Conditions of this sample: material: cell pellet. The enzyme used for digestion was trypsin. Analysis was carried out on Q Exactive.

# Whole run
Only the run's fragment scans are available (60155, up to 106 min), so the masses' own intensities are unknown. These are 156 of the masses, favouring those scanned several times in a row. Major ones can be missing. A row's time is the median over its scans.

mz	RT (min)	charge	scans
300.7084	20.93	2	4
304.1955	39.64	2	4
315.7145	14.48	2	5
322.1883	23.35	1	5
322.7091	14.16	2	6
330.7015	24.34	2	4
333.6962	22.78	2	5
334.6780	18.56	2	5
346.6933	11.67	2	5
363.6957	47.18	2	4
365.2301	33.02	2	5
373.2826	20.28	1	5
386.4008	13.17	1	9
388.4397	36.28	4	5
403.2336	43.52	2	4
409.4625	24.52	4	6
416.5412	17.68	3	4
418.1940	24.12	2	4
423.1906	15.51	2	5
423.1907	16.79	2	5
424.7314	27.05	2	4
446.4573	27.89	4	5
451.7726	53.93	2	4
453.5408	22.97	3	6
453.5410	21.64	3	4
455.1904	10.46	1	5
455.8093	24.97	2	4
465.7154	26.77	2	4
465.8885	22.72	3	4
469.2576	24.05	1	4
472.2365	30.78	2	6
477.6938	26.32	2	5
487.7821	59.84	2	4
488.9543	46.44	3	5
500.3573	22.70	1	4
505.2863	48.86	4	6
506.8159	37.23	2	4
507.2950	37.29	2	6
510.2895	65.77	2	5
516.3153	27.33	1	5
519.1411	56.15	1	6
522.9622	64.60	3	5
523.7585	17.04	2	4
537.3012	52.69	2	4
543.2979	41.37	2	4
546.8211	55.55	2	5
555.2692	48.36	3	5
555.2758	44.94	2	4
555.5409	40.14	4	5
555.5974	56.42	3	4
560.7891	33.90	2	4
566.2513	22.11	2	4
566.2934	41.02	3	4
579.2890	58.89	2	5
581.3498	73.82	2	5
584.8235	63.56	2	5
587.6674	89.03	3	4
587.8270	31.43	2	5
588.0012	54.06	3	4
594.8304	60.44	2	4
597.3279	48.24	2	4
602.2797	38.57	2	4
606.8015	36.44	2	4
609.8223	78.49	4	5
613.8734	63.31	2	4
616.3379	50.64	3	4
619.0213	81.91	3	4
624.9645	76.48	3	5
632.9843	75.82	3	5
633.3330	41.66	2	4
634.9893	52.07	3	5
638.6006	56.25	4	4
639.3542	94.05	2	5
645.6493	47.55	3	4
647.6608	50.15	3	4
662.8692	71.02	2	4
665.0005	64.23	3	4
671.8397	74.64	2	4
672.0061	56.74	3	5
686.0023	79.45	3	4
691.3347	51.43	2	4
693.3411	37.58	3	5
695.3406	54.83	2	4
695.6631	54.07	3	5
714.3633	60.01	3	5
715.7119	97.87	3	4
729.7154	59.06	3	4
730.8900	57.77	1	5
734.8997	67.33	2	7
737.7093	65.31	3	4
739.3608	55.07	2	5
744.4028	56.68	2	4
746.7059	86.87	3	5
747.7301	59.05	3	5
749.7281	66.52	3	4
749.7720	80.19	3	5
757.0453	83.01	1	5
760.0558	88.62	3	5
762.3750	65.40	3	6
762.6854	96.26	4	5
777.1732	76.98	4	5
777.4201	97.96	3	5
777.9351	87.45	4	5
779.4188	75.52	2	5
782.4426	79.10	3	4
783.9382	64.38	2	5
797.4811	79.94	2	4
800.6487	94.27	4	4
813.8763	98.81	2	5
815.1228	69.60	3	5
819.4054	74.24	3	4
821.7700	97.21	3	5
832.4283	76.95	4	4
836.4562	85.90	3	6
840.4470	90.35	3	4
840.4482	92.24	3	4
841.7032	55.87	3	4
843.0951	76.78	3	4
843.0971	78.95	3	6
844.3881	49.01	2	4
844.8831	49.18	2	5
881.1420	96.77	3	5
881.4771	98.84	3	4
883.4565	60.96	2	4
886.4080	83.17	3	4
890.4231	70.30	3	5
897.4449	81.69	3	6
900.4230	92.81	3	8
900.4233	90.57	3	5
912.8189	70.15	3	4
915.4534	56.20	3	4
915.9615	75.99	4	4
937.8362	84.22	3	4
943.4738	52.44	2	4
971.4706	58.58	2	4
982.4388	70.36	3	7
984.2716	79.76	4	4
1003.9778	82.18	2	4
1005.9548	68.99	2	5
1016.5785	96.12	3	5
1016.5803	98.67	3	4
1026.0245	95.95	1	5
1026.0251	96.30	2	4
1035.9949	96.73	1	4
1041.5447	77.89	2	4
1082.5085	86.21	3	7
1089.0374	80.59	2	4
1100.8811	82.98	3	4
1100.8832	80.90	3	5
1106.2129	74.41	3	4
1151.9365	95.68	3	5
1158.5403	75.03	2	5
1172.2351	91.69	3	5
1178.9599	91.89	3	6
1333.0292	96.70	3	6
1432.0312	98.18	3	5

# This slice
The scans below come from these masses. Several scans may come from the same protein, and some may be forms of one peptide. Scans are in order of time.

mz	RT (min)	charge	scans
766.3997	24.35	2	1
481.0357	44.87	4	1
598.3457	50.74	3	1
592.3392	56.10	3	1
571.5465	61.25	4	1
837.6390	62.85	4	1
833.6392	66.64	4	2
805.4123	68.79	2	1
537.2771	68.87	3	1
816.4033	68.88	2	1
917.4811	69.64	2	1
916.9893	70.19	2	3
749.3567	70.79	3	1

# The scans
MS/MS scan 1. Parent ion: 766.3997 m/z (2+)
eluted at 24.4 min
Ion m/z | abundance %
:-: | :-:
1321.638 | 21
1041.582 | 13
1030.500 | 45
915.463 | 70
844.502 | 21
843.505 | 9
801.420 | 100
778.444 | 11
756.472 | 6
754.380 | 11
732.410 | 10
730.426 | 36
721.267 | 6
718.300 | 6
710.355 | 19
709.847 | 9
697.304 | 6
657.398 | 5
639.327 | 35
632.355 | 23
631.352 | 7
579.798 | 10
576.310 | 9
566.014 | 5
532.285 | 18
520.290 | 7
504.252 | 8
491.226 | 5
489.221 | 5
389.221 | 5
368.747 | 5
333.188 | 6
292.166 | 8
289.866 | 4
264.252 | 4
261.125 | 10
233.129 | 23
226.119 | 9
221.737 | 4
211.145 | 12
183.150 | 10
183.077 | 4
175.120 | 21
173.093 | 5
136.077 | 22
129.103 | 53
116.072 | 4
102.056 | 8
Putative peptide: IPYKDNPQGSVASR - 0.99
Protein: Putative 5'-nucleotidase (TPHV1_50079, A0A0B7GVV9, Treponema phagedenis)
Interpreted peaks: 175.120: y1, 333.188: y3, 576.310: y6, 801.420: y8, 915.463: y9, 1030.500: y10, 579.798: y11^2, 1321.638: y12, 709.847: y13^2, 211.145: b2, 183.150: a2, 226.119: internal-PQ, 233.129: internal-PY-CO, 261.125: internal-PY, 292.166: internal-YK, 389.221: internal-PYK, 136.077: Imm-Y

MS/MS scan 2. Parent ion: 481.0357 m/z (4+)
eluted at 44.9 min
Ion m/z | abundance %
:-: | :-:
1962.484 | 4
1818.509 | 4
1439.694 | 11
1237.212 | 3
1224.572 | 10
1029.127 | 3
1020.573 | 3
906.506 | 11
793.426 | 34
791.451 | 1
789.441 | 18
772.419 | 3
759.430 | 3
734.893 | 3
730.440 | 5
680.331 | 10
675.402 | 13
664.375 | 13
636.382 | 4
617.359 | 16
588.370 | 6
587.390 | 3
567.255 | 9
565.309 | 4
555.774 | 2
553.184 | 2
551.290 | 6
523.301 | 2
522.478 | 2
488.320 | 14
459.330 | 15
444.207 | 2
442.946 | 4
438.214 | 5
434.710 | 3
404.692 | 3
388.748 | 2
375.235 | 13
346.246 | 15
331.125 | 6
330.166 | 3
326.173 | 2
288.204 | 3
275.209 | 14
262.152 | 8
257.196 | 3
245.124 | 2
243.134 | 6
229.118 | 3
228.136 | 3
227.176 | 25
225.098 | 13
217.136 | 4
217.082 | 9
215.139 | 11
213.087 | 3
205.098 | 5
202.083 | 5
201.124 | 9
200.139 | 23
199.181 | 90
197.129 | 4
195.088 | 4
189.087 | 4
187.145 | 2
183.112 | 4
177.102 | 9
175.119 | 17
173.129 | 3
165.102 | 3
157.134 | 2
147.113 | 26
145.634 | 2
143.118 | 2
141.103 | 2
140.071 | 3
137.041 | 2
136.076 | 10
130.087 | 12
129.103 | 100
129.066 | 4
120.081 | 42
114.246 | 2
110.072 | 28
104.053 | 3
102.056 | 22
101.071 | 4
Putative peptide: IILLSHGGVEINSEIAKK - 0.99
Protein: Putative 5'-nucleotidase (TPHV1_50079, A0A0B7GVV9, Treponema phagedenis)
Interpreted peaks: 147.113: y1, 275.209: y2, 346.246: y3, 459.330: y4, 588.370: y5, 675.402: y6, 789.441: y7, 734.893: y14^2, 227.176: b2, 129.103: y1-H2O, 130.087: y1-NH3, 257.196: y2-H2O, 772.419: y7-NH3, 199.181: a2, 330.166: internal-SEI, 331.125: internal-NSE, 444.207: internal-EINS, 102.056: Imm-E, 110.072: Imm-H

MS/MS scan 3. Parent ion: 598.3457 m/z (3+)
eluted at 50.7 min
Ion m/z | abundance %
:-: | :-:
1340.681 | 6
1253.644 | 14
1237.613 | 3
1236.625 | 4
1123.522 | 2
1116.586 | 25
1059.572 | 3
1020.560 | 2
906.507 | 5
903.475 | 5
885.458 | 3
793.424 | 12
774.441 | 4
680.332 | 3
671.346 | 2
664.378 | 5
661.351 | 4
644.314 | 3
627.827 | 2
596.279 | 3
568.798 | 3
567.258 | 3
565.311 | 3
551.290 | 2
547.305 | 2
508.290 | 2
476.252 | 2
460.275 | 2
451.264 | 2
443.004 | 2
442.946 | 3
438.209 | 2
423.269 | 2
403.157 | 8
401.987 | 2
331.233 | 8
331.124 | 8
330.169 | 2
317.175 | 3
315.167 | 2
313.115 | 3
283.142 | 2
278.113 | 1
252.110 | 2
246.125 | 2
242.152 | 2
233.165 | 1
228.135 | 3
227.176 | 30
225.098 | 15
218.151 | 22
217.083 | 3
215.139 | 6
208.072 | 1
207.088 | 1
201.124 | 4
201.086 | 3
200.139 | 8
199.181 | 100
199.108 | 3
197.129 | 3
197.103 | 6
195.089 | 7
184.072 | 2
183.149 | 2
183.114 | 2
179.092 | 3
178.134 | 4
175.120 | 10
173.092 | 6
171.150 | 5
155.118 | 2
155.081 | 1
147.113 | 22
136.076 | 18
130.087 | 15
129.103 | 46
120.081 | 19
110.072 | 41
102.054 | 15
Compared with scan 2, the neutral mass is about 128.10 Da lighter. Recurring here: that scan's b2 and y1. Shifted by that mass: that scan's y3 to 218.151 (y2 here), y4 to 331.233 (y3 here), y5 to 460.275 (y4 here), y6 to 547.305 (y5 here), y7 to 661.351 (y6 here).
Putative peptide: IILLSHGGVEINSEIAK - 0.99
Protein: Putative 5'-nucleotidase (TPHV1_50079, A0A0B7GVV9, Treponema phagedenis)
Interpreted peaks: 147.113: y1, 218.151: y2, 331.233: y3, 460.275: y4, 547.305: y5, 661.351: y6, 774.441: y7, 903.475: y8, 1059.572: y10, 1116.586: y11, 1253.644: y12, 1340.681: y13, 227.176: b2, 129.103: y1-H2O, 130.087: y1-NH3, 200.139: y2-H2O, 201.124: y2-NH3, 644.314: y6-NH3, 885.458: y8-H2O, 1236.625: y12-NH3, 199.181: a2, 195.089: internal-HG, 197.103: internal-SH-CO, 207.088: internal-SH-H2O, 217.083: internal-SE, 225.098: internal-SH, 228.135: internal-IN, 252.110: internal-HGG, 313.115: internal-NSE-H2O, 315.167: internal-INS, 331.124: internal-NSE, 451.264: internal-LLSH, 102.054: Imm-E, 110.072: Imm-H

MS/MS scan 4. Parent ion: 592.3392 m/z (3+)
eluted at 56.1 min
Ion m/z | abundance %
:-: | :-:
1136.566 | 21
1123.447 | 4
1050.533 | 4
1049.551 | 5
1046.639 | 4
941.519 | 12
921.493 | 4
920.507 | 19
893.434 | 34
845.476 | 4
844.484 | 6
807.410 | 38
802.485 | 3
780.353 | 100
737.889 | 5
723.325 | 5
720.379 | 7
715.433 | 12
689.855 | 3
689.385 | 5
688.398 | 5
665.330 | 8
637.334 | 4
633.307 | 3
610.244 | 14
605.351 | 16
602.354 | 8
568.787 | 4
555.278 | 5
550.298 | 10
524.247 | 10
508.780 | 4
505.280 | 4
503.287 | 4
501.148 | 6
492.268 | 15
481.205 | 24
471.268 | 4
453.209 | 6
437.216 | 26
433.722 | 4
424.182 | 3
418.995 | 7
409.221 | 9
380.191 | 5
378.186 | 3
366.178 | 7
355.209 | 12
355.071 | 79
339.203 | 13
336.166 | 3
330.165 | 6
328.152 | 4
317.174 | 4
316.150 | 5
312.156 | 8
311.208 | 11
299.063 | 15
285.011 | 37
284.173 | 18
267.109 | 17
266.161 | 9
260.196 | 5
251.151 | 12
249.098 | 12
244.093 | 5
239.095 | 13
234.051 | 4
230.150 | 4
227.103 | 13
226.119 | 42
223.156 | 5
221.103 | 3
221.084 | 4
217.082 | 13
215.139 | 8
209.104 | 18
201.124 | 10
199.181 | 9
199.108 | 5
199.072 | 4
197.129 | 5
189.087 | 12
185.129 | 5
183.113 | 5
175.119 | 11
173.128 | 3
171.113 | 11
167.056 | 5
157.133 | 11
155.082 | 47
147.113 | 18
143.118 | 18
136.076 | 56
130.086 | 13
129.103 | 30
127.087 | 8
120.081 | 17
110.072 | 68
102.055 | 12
Putative peptide: TKTLIGGYPELVNELK - 0.90
Protein: Putative 5'-nucleotidase (TPHV1_50079, A0A0B7GVV9, Treponema phagedenis)
Interpreted peaks: 147.113: y1, 260.196: y2, 503.287: y4, 602.354: y5, 715.433: y6, 844.484: y7, 941.519: y8, 471.268: y8^2, 230.150: b2, 129.103: y1-H2O, 130.086: y1-NH3, 409.221: b8-NH3^2, 102.055: Imm-E, 136.076: Imm-Y
Looks chimeric with: AVEHLDDLPGALSELSDLHAHK, charge 4, m/z 592.56; its peaks: 171.113: b2, 284.173: y2, 355.209: y3, 437.216: b4, 492.268: y4, 550.298: b5, 605.351: y5, 665.330: b6, 720.379: y6, 780.353: b7, 807.410: y7, 893.434: b8, 1136.566: y10

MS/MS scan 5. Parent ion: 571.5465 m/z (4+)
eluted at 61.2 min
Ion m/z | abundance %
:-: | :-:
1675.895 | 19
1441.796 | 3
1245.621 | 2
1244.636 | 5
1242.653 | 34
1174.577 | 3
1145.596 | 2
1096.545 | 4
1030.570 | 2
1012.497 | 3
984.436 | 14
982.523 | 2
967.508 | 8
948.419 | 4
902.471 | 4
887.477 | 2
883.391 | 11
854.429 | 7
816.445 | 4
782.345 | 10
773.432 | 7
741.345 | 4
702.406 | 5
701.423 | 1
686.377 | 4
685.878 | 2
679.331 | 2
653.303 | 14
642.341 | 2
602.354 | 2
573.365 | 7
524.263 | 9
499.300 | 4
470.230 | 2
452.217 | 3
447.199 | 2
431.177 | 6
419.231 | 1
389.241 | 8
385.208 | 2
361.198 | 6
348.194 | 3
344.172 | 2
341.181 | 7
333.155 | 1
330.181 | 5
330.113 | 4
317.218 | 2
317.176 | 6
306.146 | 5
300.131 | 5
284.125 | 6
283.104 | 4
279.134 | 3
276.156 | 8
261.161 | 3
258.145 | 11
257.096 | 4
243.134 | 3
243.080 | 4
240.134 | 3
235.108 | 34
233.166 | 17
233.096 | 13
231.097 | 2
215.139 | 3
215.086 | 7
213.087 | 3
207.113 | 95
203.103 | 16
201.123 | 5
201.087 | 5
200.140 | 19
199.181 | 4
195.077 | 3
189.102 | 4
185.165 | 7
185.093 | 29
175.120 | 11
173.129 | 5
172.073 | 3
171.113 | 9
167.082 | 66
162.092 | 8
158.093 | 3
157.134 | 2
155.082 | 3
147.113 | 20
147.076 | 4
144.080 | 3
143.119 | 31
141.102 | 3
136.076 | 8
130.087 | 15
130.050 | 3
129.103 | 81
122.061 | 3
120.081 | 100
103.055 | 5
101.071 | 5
Putative peptide: EMSFISFAKPDKEAEALLEK - 0.99
Protein: Putative 5'-nucleotidase (TPHV1_50079, A0A0B7GVV9, Treponema phagedenis)
Interpreted peaks: 147.113: y1, 276.156: y2, 389.241: y3, 573.365: y5, 702.406: y6, 773.432: y7, 902.471: y8, 1030.570: y9, 1145.596: y10, 1242.653: y11, 685.878: y12^2, 1441.796: y13, 1675.895: y15, 129.103: y1-H2O, 130.087: y1-NH3, 258.145: y2-H2O, 243.080: b2-H2O, 330.113: b3-H2O, 233.096: a2, 306.146: internal-SFA, 330.181: internal-SFI-H2O, 341.181: internal-KPD, 348.194: internal-SFI, 385.208: internal-AEAL, 419.231: internal-ISFA, 120.081: Imm-F

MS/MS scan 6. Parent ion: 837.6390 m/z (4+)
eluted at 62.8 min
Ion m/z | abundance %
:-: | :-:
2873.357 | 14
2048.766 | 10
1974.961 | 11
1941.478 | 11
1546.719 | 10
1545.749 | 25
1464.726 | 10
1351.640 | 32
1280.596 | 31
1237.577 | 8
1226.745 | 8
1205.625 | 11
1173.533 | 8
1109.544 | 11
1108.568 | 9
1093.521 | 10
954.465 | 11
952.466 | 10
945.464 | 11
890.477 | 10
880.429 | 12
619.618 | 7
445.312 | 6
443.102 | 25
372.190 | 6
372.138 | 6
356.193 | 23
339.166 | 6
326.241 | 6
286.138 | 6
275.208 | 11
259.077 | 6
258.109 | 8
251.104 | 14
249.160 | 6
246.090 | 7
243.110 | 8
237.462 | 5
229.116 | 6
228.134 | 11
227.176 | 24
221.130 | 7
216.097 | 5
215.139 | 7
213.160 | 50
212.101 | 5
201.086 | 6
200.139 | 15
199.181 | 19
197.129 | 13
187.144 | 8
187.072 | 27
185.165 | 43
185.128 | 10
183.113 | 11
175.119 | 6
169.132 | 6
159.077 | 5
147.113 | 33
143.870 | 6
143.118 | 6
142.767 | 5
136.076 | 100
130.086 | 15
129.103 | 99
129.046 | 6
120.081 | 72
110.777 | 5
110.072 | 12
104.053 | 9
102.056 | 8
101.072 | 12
Putative peptide: ADAEM[Oxidation]MNITGIDYFTLGNHEFDTGNEGLKK - 0.45; ADAEMM[Oxidation]NITGIDYFTLGNHEFDTGNEGLKK - 0.45
The fragments leave the site open.
Protein: Putative 5'-nucleotidase (TPHV1_50079, A0A0B7GVV9, Treponema phagedenis)
Interpreted peaks, assuming the first: 147.113: y1, 275.208: y2, 445.312: y4, 1108.568: y10, 1545.749: y14, 880.429: y16^2, 187.072: b2, 258.109: b3, 129.103: y1-H2O, 130.086: y1-NH3, 945.464: y17-NH3^2, 159.077: a2, 286.138: internal-GID, 102.056: Imm-E, 104.053: Imm-M, 110.072: Imm-H, 120.081: Imm-F, 136.076: Imm-Y

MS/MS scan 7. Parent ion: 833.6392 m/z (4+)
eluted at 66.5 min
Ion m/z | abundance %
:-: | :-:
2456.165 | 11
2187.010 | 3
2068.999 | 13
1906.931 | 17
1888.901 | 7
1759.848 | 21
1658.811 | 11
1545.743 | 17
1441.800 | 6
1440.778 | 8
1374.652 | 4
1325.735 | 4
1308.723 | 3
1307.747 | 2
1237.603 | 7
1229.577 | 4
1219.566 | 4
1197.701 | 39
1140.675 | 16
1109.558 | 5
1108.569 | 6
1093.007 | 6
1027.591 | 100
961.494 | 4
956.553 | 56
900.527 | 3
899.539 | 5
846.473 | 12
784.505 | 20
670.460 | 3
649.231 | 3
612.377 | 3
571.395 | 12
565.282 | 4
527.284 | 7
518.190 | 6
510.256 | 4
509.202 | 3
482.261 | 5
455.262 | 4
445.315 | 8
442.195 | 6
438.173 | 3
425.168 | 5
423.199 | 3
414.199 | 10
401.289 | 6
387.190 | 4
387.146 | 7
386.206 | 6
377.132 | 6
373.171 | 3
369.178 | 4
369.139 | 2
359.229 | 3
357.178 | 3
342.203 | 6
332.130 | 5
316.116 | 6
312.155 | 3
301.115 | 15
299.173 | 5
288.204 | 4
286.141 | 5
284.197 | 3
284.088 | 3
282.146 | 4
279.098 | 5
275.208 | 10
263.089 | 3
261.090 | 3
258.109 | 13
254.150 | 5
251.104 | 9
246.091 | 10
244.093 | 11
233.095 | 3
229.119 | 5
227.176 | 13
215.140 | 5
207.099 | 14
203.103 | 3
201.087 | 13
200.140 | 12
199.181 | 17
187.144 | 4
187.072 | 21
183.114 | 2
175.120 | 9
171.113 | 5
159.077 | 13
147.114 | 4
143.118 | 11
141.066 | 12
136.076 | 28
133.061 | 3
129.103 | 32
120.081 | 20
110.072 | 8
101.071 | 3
Putative peptide: ADAEMMNITGIDYFTLGNHEFDTGNEGLKK - 0.99
Protein: Putative 5'-nucleotidase (TPHV1_50079, A0A0B7GVV9, Treponema phagedenis)
Interpreted peaks: 147.114: y1, 275.208: y2, 445.315: y4, 846.473: y8, 961.494: y9, 1108.569: y10, 1237.603: y11, 1374.652: y12, 1545.743: y14, 1658.811: y15, 1759.848: y16, 1906.931: y17, 1093.007: y19^2, 2456.165: y22, 187.072: b2, 258.109: b3, 387.146: b4, 518.190: b5, 649.231: b6, 129.103: y1-H2O, 1888.901: y17-H2O, 1219.566: y22-H2O^2, 369.139: b4-H2O, 159.077: a2, 286.141: internal-GID, 301.115: internal-GNE, 316.116: internal-DAE, 377.132: internal-MMN, 386.206: internal-NITG, 387.190: internal-TGID, 414.199: internal-NEGL, 438.173: internal-GNHE, 110.072: Imm-H, 120.081: Imm-F, 136.076: Imm-Y
Looks chimeric with: LLDQGIAGDNVGLLLR, charge 2, m/z 833.98; its peaks: 175.120: y1, 227.176: b2, 288.204: y2, 342.203: b3, 401.289: y3, 527.284: b5, 571.395: y5, 670.460: y6, 784.505: y7, 956.553: y9, 1027.591: y10, 1140.675: y11, 1197.701: y12, 1440.778: y14

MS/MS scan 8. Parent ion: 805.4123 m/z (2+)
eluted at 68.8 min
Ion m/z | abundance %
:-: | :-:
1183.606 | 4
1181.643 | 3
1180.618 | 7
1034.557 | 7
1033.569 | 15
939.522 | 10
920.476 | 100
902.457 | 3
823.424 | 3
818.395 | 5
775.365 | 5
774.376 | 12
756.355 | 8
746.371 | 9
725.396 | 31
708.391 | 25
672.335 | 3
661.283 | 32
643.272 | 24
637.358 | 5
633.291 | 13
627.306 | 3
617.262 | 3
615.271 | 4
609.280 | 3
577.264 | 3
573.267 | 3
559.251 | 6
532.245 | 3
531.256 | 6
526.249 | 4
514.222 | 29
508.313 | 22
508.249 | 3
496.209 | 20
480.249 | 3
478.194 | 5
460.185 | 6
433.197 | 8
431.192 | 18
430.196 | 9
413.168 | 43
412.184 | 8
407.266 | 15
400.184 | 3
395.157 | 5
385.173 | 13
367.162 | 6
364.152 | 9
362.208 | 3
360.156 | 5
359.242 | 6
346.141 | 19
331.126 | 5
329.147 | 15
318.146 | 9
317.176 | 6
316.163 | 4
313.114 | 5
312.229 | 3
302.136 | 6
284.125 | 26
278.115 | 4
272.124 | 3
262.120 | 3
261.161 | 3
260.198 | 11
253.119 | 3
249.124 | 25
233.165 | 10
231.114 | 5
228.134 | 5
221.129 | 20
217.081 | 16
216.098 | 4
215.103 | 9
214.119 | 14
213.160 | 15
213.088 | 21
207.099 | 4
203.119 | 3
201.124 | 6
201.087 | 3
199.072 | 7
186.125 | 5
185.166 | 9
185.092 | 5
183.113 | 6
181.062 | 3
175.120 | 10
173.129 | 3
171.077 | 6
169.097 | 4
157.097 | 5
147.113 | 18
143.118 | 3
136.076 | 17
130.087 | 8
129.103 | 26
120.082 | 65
Putative peptide: GGVDTFLPDAETFIK - 0.99
Protein: Putative 5'-nucleotidase (TPHV1_50079, A0A0B7GVV9, Treponema phagedenis)
Interpreted peaks: 147.113: y1, 260.198: y2, 407.266: y3, 508.313: y4, 637.358: y5, 708.391: y6, 823.424: y7, 920.476: y8, 1033.569: y9, 1180.618: y10, 214.119: b3, 329.147: b4, 430.196: b5, 577.264: b6, 129.103: y1-H2O, 130.087: y1-NH3, 902.457: y8-H2O, 412.184: b5-H2O, 559.251: b6-H2O, 672.335: b7-H2O, 186.125: a3, 272.124: internal-GVD, 284.125: internal-PDA, 302.136: internal-AET, 346.141: internal-DTF-H2O, 362.208: internal-TFL, 364.152: internal-DTF, 413.168: internal-PDAE, 661.283: internal-PDAETF, 120.082: Imm-F

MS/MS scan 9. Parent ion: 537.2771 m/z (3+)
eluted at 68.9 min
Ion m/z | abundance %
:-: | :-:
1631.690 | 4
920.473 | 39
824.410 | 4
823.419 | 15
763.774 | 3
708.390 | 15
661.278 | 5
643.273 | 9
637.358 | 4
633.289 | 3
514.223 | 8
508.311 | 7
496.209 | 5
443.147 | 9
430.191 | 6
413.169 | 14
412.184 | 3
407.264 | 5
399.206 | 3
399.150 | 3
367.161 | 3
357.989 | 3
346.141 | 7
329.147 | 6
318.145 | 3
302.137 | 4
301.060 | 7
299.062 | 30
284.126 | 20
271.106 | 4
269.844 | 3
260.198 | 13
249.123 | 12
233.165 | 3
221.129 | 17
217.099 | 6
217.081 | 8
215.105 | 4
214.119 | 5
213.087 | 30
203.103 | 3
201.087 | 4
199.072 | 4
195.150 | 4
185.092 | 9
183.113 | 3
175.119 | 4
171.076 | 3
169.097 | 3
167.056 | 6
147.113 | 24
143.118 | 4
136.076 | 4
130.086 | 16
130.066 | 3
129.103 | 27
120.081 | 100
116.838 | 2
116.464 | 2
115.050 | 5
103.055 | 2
The same neutral mass as scan 8, in a different charge state and at about the same time. Recurring here: scan 8's y1, y2, y3, y4, y5, y6, y7 and y8.
Putative peptide: GGVDTFLPDAETFIK - 0.99
Protein: Putative 5'-nucleotidase (TPHV1_50079, A0A0B7GVV9, Treponema phagedenis)
Interpreted peaks: 147.113: y1, 260.198: y2, 407.264: y3, 508.311: y4, 637.358: y5, 708.390: y6, 823.419: y7, 920.473: y8, 115.050: b2, 214.119: b3, 329.147: b4, 430.191: b5, 129.103: y1-H2O, 130.086: y1-NH3, 412.184: b5-H2O, 185.092: internal-PD-CO, 199.072: internal-DT-H2O, 201.087: internal-AE, 213.087: internal-PD, 215.105: internal-VD, 217.081: internal-DT, 221.129: internal-TF-CO, 249.123: internal-TF, 284.126: internal-PDA, 302.137: internal-AET, 413.169: internal-PDAE, 120.081: Imm-F

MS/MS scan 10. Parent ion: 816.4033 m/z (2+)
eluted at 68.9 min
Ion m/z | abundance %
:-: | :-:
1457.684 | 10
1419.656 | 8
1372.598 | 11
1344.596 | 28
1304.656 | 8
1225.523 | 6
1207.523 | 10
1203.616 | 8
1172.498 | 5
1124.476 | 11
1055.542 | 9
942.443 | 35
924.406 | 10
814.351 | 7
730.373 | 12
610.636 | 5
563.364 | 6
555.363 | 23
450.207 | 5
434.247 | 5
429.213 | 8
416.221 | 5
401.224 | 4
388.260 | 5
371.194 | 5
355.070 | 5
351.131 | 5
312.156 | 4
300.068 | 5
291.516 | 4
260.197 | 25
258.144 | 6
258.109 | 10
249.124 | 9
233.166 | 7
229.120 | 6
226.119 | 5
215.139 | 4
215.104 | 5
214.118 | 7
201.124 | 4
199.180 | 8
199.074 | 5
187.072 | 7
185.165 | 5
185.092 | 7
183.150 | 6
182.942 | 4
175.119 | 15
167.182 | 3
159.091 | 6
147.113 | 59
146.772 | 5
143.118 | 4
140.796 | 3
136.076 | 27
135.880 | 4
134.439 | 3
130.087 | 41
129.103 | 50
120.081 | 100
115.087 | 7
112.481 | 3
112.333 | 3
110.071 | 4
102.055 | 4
Relative to scan 8, the neutral mass is about 21.98 Da heavier. The peaks in common include scan 8's b3, y1 and y2. Shifted by that mass: that scan's y8 to 942.443, y9 to 1055.542.
Putative peptide: GGVDTFLPDAETFIK with a sodium ion in place of a proton (+21.982 Da); the site is not settled - 0.90
Protein: Putative 5'-nucleotidase (TPHV1_50079, A0A0B7GVV9, Treponema phagedenis)
Interpreted peaks: 147.113: y1, 260.197: y2, 942.443: y8, 1055.542: y9, 214.118: b3, 924.406: b9, 1124.476: b11, 1225.523: b12, 1372.598: b13, 129.103: y1-H2O, 130.087: y1-NH3, 1207.523: b12-H2O, 1344.596: a13, 215.104: internal-VD, 249.124: internal-TF, 102.055: Imm-E, 120.081: Imm-F

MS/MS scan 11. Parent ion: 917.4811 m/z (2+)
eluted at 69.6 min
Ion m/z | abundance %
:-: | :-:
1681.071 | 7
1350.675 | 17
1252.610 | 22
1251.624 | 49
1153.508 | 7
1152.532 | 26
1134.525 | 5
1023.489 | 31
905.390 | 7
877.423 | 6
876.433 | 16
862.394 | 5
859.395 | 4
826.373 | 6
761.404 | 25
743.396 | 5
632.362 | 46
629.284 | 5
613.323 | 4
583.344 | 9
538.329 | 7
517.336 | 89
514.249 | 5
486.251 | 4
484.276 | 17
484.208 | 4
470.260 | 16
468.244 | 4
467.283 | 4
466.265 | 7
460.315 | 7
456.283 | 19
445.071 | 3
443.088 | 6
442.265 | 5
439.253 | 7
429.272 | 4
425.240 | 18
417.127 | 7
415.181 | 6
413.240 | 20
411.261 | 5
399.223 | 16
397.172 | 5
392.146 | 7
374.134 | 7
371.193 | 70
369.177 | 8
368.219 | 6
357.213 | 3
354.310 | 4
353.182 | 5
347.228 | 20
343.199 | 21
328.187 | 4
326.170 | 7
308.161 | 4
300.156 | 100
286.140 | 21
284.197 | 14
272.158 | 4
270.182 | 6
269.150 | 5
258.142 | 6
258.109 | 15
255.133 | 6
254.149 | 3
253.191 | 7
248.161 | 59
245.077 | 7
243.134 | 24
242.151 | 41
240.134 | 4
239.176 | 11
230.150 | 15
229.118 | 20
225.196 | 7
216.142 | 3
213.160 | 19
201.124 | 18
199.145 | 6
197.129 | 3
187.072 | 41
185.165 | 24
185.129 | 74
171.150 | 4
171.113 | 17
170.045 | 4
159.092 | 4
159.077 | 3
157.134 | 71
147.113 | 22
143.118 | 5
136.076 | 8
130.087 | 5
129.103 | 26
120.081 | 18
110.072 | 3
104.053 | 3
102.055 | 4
Putative peptide: ALGELVVEFDEN[Deamidated]GLVTK - 0.99
Protein: Putative 5'-nucleotidase (TPHV1_50079, A0A0B7GVV9, Treponema phagedenis)
Interpreted peaks: 147.113: y1, 248.161: y2, 347.228: y3, 460.315: y4, 517.336: y5, 632.362: y6, 761.404: y7, 876.433: y8, 1023.489: y9, 1152.532: y10, 1251.624: y11, 1350.675: y12, 185.129: b2, 242.151: b3, 371.193: b4, 484.276: b5, 583.344: b6, 129.103: y1-H2O, 130.087: y1-NH3, 230.150: y2-H2O, 743.396: y7-H2O, 859.395: y8-NH3, 1134.525: y10-H2O, 353.182: b4-H2O, 466.265: b5-H2O, 157.134: a2, 343.199: a4, 456.283: a5, 143.118: internal-LG-CO, 159.077: internal-GE-CO, 171.113: internal-LG, 171.150: internal-VV-CO, 185.165: internal-LV-CO, 187.072: internal-GE, 199.145: internal-VV, 201.124: internal-VT, 213.160: internal-LV, 229.118: internal-VE, 243.134: internal-EL, 245.077: internal-DE, 270.182: internal-GLV, 286.140: internal-N[Deamidated]GL, 300.156: internal-LGE, 328.187: internal-VVE, 374.134: internal-EFD-H2O, 392.146: internal-EFD, 399.223: internal-GELV, 413.240: internal-LGEL, 415.181: internal-EN[Deamidated]GL, 417.127: internal-DEN[Deamidated]G, 102.055: Imm-E, 120.081: Imm-F

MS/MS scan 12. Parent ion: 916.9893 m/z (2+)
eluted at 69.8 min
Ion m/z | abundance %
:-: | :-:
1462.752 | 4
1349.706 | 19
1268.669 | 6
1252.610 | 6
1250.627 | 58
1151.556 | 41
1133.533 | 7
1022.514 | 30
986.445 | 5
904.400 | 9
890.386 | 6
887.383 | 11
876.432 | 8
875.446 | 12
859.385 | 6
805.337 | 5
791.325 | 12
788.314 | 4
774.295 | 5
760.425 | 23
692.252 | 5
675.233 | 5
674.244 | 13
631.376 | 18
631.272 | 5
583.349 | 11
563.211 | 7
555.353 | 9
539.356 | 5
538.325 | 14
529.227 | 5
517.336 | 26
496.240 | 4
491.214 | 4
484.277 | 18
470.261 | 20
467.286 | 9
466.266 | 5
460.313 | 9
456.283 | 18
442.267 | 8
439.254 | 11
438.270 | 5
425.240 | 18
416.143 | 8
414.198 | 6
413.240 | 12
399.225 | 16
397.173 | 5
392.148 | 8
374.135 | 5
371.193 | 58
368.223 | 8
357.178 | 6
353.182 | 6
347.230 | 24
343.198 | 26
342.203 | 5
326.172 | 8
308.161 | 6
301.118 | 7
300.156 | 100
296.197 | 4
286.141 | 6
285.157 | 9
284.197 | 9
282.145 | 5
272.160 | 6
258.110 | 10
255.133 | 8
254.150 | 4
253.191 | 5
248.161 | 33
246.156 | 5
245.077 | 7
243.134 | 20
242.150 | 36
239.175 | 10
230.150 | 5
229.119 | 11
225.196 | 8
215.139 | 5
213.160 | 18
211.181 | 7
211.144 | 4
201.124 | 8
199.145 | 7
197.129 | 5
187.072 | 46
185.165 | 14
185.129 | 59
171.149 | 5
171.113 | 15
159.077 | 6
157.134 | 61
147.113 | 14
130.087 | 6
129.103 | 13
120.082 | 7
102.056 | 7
Relative to scan 11, this peptide measures about 0.98 Da lighter. The peaks in common include scan 11's b4, b5, b6, y1, y2, y3, y4 and y5. Moved by the same mass: scan 11's y6 to 631.376, y7 to 760.425, y8 to 875.446, y9 to 1022.514, y10 to 1151.556.
Putative peptide: ALGELVVEFDENGLVTK - 0.99
Protein: Putative 5'-nucleotidase (TPHV1_50079, A0A0B7GVV9, Treponema phagedenis)
Interpreted peaks: 147.113: y1, 248.161: y2, 347.230: y3, 460.313: y4, 517.336: y5, 631.376: y6, 760.425: y7, 875.446: y8, 1022.514: y9, 1151.556: y10, 1250.627: y11, 1349.706: y12, 185.129: b2, 242.150: b3, 371.193: b4, 484.277: b5, 583.349: b6, 129.103: y1-H2O, 130.087: y1-NH3, 230.150: y2-H2O, 353.182: b4-H2O, 466.266: b5-H2O, 157.134: a2, 343.198: a4, 456.283: a5, 555.353: a6, 159.077: internal-GE-CO, 171.113: internal-LG, 171.149: internal-VV-CO, 185.165: internal-LV-CO, 187.072: internal-GE, 199.145: internal-VV, 201.124: internal-VT, 213.160: internal-LV, 215.139: internal-EL-CO, 229.119: internal-VE, 243.134: internal-EL, 245.077: internal-DE, 282.145: internal-LGE-H2O, 285.157: internal-NGL, 300.156: internal-LGE, 342.203: internal-ELV, 374.135: internal-EFD-H2O, 392.148: internal-EFD, 399.225: internal-GELV, 413.240: internal-LGEL, 414.198: internal-ENGL, 416.143: internal-DENG, 491.214: internal-VEFD, 102.056: Imm-E, 120.082: Imm-F

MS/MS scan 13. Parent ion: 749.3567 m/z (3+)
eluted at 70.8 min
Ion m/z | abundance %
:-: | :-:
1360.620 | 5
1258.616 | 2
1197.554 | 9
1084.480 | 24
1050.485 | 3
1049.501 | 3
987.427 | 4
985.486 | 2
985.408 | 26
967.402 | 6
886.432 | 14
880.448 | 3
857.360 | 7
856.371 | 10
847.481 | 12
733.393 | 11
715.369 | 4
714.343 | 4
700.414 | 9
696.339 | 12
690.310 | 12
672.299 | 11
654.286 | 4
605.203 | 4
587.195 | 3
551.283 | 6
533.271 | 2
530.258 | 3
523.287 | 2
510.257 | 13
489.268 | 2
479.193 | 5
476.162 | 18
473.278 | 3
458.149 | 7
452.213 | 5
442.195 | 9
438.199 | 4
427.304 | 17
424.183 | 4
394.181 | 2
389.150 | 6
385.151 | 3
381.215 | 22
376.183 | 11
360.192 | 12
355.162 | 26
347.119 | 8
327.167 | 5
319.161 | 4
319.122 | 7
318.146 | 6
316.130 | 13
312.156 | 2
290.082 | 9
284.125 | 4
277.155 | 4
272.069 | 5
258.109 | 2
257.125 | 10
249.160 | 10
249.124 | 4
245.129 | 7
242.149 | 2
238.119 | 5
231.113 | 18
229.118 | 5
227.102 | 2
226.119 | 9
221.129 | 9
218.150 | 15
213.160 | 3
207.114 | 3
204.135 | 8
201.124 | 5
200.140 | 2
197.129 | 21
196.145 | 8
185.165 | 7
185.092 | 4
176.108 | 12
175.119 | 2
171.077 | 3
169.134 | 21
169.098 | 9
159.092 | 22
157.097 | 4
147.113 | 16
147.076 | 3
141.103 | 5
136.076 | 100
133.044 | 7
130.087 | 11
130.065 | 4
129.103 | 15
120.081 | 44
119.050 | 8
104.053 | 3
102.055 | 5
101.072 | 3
Putative peptide: FTSPAGEPVYLVEC[Carbamidomethyl]WEYAK - 0.99
Protein: Putative 5'-nucleotidase (TPHV1_50079, A0A0B7GVV9, Treponema phagedenis)
Interpreted peaks: 147.113: y1, 218.150: y2, 381.215: y3, 510.257: y4, 696.339: y5, 856.371: y6, 985.408: y7, 1084.480: y8, 1197.554: y9, 1360.620: y10, 249.124: b2, 690.310: b7, 886.432: b9, 1049.501: b10, 129.103: y1-H2O, 130.087: y1-NH3, 200.140: y2-H2O, 201.124: y2-NH3, 967.402: y7-H2O, 231.113: b2-H2O, 318.146: b3-H2O, 672.299: b7-H2O, 221.129: a2, 141.103: internal-PA-CO, 157.097: internal-SP-CO, 169.098: internal-PA, 169.134: internal-PV-CO, 185.092: internal-SP, 185.165: internal-LV-CO, 197.129: internal-PV, 213.160: internal-LV, 226.119: internal-PAG, 227.102: internal-EP, 229.118: internal-VE, 249.160: internal-YL-CO, 258.109: internal-AGE, 272.069: internal-EC[Carbamidomethyl]-H2O, 277.155: internal-YL, 284.125: internal-GEP, 290.082: internal-EC[Carbamidomethyl], 316.130: internal-WE, 319.122: internal-C[Carbamidomethyl]W-CO, 347.119: internal-C[Carbamidomethyl]W, 355.162: internal-PAGE, 360.192: internal-PVY, 389.150: internal-VEC[Carbamidomethyl], 452.213: internal-PAGEP, 458.149: internal-EC[Carbamidomethyl]W-H2O, 473.278: internal-PVYL, 476.162: internal-EC[Carbamidomethyl]W, 479.193: internal-WEY, 551.283: internal-PAGEPV, 605.203: internal-EC[Carbamidomethyl]WE, 102.055: Imm-E, 120.081: Imm-F, 133.044: Imm-C(cam), 136.076: Imm-Y, 159.092: Imm-W

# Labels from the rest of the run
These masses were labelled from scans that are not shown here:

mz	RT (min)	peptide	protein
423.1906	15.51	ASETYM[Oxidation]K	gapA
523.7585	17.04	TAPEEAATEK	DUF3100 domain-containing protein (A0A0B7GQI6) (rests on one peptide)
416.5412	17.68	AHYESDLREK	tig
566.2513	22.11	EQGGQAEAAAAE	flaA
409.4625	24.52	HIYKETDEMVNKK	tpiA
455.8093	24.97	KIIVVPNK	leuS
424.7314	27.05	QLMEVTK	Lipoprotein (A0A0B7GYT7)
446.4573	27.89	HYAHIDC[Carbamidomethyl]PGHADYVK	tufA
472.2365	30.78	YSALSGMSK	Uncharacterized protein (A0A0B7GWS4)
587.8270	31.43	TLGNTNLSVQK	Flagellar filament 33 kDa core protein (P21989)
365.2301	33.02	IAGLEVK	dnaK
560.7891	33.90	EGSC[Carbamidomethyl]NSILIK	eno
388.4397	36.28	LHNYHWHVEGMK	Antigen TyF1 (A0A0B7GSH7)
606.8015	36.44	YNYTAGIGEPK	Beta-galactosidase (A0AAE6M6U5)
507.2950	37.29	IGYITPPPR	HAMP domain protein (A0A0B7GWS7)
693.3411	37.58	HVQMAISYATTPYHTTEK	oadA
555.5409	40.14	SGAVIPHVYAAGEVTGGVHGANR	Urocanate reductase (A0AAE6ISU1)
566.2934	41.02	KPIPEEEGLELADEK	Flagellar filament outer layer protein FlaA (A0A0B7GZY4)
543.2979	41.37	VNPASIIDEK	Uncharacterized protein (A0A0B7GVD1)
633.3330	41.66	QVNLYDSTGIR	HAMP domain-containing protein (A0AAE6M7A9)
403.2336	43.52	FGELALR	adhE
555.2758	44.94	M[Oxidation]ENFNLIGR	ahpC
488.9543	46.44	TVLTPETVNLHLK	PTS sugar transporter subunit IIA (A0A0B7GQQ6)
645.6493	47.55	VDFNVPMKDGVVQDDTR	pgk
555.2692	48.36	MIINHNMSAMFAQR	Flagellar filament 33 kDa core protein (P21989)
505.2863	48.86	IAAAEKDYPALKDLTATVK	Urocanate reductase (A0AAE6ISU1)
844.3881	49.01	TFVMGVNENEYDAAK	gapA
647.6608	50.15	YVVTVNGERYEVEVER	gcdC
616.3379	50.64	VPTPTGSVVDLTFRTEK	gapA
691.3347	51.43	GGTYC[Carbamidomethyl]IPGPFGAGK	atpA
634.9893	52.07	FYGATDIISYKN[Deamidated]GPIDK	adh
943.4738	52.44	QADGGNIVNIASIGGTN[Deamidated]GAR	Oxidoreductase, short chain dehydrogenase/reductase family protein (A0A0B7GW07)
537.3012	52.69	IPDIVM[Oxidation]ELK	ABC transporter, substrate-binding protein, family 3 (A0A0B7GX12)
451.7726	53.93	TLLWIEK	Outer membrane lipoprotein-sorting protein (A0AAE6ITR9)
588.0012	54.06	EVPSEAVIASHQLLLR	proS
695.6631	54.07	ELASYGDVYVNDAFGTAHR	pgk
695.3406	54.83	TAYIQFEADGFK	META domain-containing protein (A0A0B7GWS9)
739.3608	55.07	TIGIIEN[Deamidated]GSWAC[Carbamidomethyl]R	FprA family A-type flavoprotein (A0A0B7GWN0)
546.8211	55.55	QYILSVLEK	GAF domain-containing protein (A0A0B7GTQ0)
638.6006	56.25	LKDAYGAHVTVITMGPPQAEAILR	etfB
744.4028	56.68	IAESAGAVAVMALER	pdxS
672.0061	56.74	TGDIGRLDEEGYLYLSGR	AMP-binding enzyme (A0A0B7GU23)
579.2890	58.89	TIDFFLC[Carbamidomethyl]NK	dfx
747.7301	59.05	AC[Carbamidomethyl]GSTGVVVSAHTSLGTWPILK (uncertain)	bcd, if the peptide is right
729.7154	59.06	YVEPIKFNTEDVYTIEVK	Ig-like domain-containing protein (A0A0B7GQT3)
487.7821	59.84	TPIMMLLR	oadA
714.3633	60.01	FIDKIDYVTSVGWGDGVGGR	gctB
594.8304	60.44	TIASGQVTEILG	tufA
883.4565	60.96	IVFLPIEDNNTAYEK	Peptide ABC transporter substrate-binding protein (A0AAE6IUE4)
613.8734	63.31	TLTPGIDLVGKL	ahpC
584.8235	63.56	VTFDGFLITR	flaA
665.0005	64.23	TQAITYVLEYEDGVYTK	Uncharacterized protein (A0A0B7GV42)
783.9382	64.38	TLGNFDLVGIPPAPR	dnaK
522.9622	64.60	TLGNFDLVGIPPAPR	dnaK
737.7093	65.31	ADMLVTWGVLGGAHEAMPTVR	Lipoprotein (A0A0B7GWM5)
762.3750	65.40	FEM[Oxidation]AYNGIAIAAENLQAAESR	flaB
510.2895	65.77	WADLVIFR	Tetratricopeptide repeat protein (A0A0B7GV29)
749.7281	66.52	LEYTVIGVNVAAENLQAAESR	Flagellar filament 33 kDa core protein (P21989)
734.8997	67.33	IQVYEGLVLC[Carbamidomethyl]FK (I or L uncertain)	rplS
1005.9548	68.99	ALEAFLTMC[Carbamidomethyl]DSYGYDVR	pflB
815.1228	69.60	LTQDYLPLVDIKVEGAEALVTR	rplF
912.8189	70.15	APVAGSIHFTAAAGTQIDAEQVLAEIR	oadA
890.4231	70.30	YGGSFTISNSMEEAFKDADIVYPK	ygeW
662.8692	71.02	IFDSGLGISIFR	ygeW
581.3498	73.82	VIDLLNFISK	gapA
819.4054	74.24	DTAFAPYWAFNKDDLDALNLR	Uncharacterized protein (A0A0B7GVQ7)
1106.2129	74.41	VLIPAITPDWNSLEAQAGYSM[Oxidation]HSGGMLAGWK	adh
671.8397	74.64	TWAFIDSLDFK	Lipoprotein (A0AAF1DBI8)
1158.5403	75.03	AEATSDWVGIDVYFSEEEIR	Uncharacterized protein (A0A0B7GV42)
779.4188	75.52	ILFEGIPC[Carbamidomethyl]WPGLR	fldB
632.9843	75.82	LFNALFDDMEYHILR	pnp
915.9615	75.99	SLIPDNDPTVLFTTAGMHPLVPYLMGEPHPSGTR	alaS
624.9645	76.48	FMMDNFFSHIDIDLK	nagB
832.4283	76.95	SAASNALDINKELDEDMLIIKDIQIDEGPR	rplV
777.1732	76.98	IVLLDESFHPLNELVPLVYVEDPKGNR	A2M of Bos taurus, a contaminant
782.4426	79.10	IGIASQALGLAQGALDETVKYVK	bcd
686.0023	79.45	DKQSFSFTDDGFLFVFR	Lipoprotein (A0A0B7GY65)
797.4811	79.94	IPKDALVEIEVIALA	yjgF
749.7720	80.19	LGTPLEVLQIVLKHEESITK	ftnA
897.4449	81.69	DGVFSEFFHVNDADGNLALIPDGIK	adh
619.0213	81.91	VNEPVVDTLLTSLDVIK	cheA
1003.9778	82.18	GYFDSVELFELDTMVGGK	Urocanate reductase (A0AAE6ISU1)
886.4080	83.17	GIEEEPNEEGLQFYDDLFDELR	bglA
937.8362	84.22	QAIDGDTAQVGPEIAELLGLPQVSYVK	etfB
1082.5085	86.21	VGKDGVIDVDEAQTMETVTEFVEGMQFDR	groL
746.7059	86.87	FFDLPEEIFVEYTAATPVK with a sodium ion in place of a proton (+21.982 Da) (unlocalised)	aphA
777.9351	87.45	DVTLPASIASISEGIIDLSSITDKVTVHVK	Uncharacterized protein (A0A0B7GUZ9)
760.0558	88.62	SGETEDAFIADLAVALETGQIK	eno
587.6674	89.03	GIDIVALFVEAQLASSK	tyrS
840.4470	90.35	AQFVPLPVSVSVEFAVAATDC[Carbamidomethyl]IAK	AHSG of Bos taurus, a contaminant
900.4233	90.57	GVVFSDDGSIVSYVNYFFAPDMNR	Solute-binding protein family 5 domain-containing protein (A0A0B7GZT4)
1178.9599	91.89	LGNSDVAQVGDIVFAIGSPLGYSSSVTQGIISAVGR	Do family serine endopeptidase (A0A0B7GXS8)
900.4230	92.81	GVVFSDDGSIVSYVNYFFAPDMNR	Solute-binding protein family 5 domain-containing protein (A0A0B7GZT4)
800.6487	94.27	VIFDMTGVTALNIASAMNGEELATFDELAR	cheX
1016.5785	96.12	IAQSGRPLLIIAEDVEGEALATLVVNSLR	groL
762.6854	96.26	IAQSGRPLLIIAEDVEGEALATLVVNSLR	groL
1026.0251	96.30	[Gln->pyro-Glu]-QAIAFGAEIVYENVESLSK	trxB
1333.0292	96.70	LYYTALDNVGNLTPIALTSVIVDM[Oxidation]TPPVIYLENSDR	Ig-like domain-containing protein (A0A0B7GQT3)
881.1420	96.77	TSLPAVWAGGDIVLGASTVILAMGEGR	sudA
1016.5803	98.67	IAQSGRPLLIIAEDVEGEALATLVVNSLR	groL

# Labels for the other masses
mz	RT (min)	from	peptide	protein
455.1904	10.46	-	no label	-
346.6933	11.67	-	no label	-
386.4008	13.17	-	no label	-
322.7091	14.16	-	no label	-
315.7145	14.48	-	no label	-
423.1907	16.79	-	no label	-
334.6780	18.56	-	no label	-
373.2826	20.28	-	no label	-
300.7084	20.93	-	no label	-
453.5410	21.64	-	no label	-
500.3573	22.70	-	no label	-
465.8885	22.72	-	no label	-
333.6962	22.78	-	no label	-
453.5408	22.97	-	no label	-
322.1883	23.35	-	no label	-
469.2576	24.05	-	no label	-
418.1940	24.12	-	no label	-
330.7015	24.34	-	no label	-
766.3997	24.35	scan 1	IPYKDNPQGSVASR	Putative 5'-nucleotidase (A0A0B7GVV9)
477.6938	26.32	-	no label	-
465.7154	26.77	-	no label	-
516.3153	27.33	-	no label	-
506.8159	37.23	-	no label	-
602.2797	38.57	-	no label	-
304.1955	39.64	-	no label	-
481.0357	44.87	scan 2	IILLSHGGVEINSEIAKK	Putative 5'-nucleotidase (A0A0B7GVV9)
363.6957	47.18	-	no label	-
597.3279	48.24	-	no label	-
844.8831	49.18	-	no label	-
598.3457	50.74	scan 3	IILLSHGGVEINSEIAK	Putative 5'-nucleotidase (A0A0B7GVV9)
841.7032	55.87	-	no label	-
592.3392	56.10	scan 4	TKTLIGGYPELVNELK	Putative 5'-nucleotidase (A0A0B7GVV9)
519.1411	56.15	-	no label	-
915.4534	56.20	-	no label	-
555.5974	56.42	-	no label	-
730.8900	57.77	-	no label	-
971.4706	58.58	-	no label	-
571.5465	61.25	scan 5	EMSFISFAKPDKEAEALLEK	Putative 5'-nucleotidase (A0A0B7GVV9)
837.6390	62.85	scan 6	ADAEM[Oxidation]MNITGIDYFTLGNHEFDTGNEGLKK (site uncertain)	Putative 5'-nucleotidase (A0A0B7GVV9)
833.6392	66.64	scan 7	ADAEMMNITGIDYFTLGNHEFDTGNEGLKK	Putative 5'-nucleotidase (A0A0B7GVV9)
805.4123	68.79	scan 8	GGVDTFLPDAETFIK	Putative 5'-nucleotidase (A0A0B7GVV9)
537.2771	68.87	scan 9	GGVDTFLPDAETFIK	Putative 5'-nucleotidase (A0A0B7GVV9)
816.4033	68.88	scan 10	GGVDTFLPDAETFIK + a sodium ion in place of a proton (+21.982 Da) (site open)	Putative 5'-nucleotidase (A0A0B7GVV9)
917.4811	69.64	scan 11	ALGELVVEFDEN[Deamidated]GLVTK	Putative 5'-nucleotidase (A0A0B7GVV9)
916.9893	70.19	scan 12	ALGELVVEFDENGLVTK	Putative 5'-nucleotidase (A0A0B7GVV9)
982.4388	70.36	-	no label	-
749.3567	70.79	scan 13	FTSPAGEPVYLVEC[Carbamidomethyl]WEYAK	Putative 5'-nucleotidase (A0A0B7GVV9)
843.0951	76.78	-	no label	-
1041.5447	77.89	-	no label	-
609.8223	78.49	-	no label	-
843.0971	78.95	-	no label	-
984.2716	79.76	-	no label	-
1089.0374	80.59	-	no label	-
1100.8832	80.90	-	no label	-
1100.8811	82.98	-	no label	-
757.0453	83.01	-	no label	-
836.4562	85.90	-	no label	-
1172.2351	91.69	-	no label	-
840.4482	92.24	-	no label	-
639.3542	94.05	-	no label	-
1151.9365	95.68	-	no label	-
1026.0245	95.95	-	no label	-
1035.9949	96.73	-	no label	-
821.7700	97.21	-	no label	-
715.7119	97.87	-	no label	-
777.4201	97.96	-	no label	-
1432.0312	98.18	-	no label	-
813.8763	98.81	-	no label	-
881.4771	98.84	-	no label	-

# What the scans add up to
- Scans 1, 2, 3, 4, 5, 6, 7, 8, 9, 10, 11, 12 and 13: 9 peptides of Putative 5'-nucleotidase (TPHV1_50079, A0A0B7GVV9, Treponema phagedenis). These scans cover residues 66-81, 112-141, 225-242, 278-313, 353-372, 401-414 and 566-580 of its 602 residues.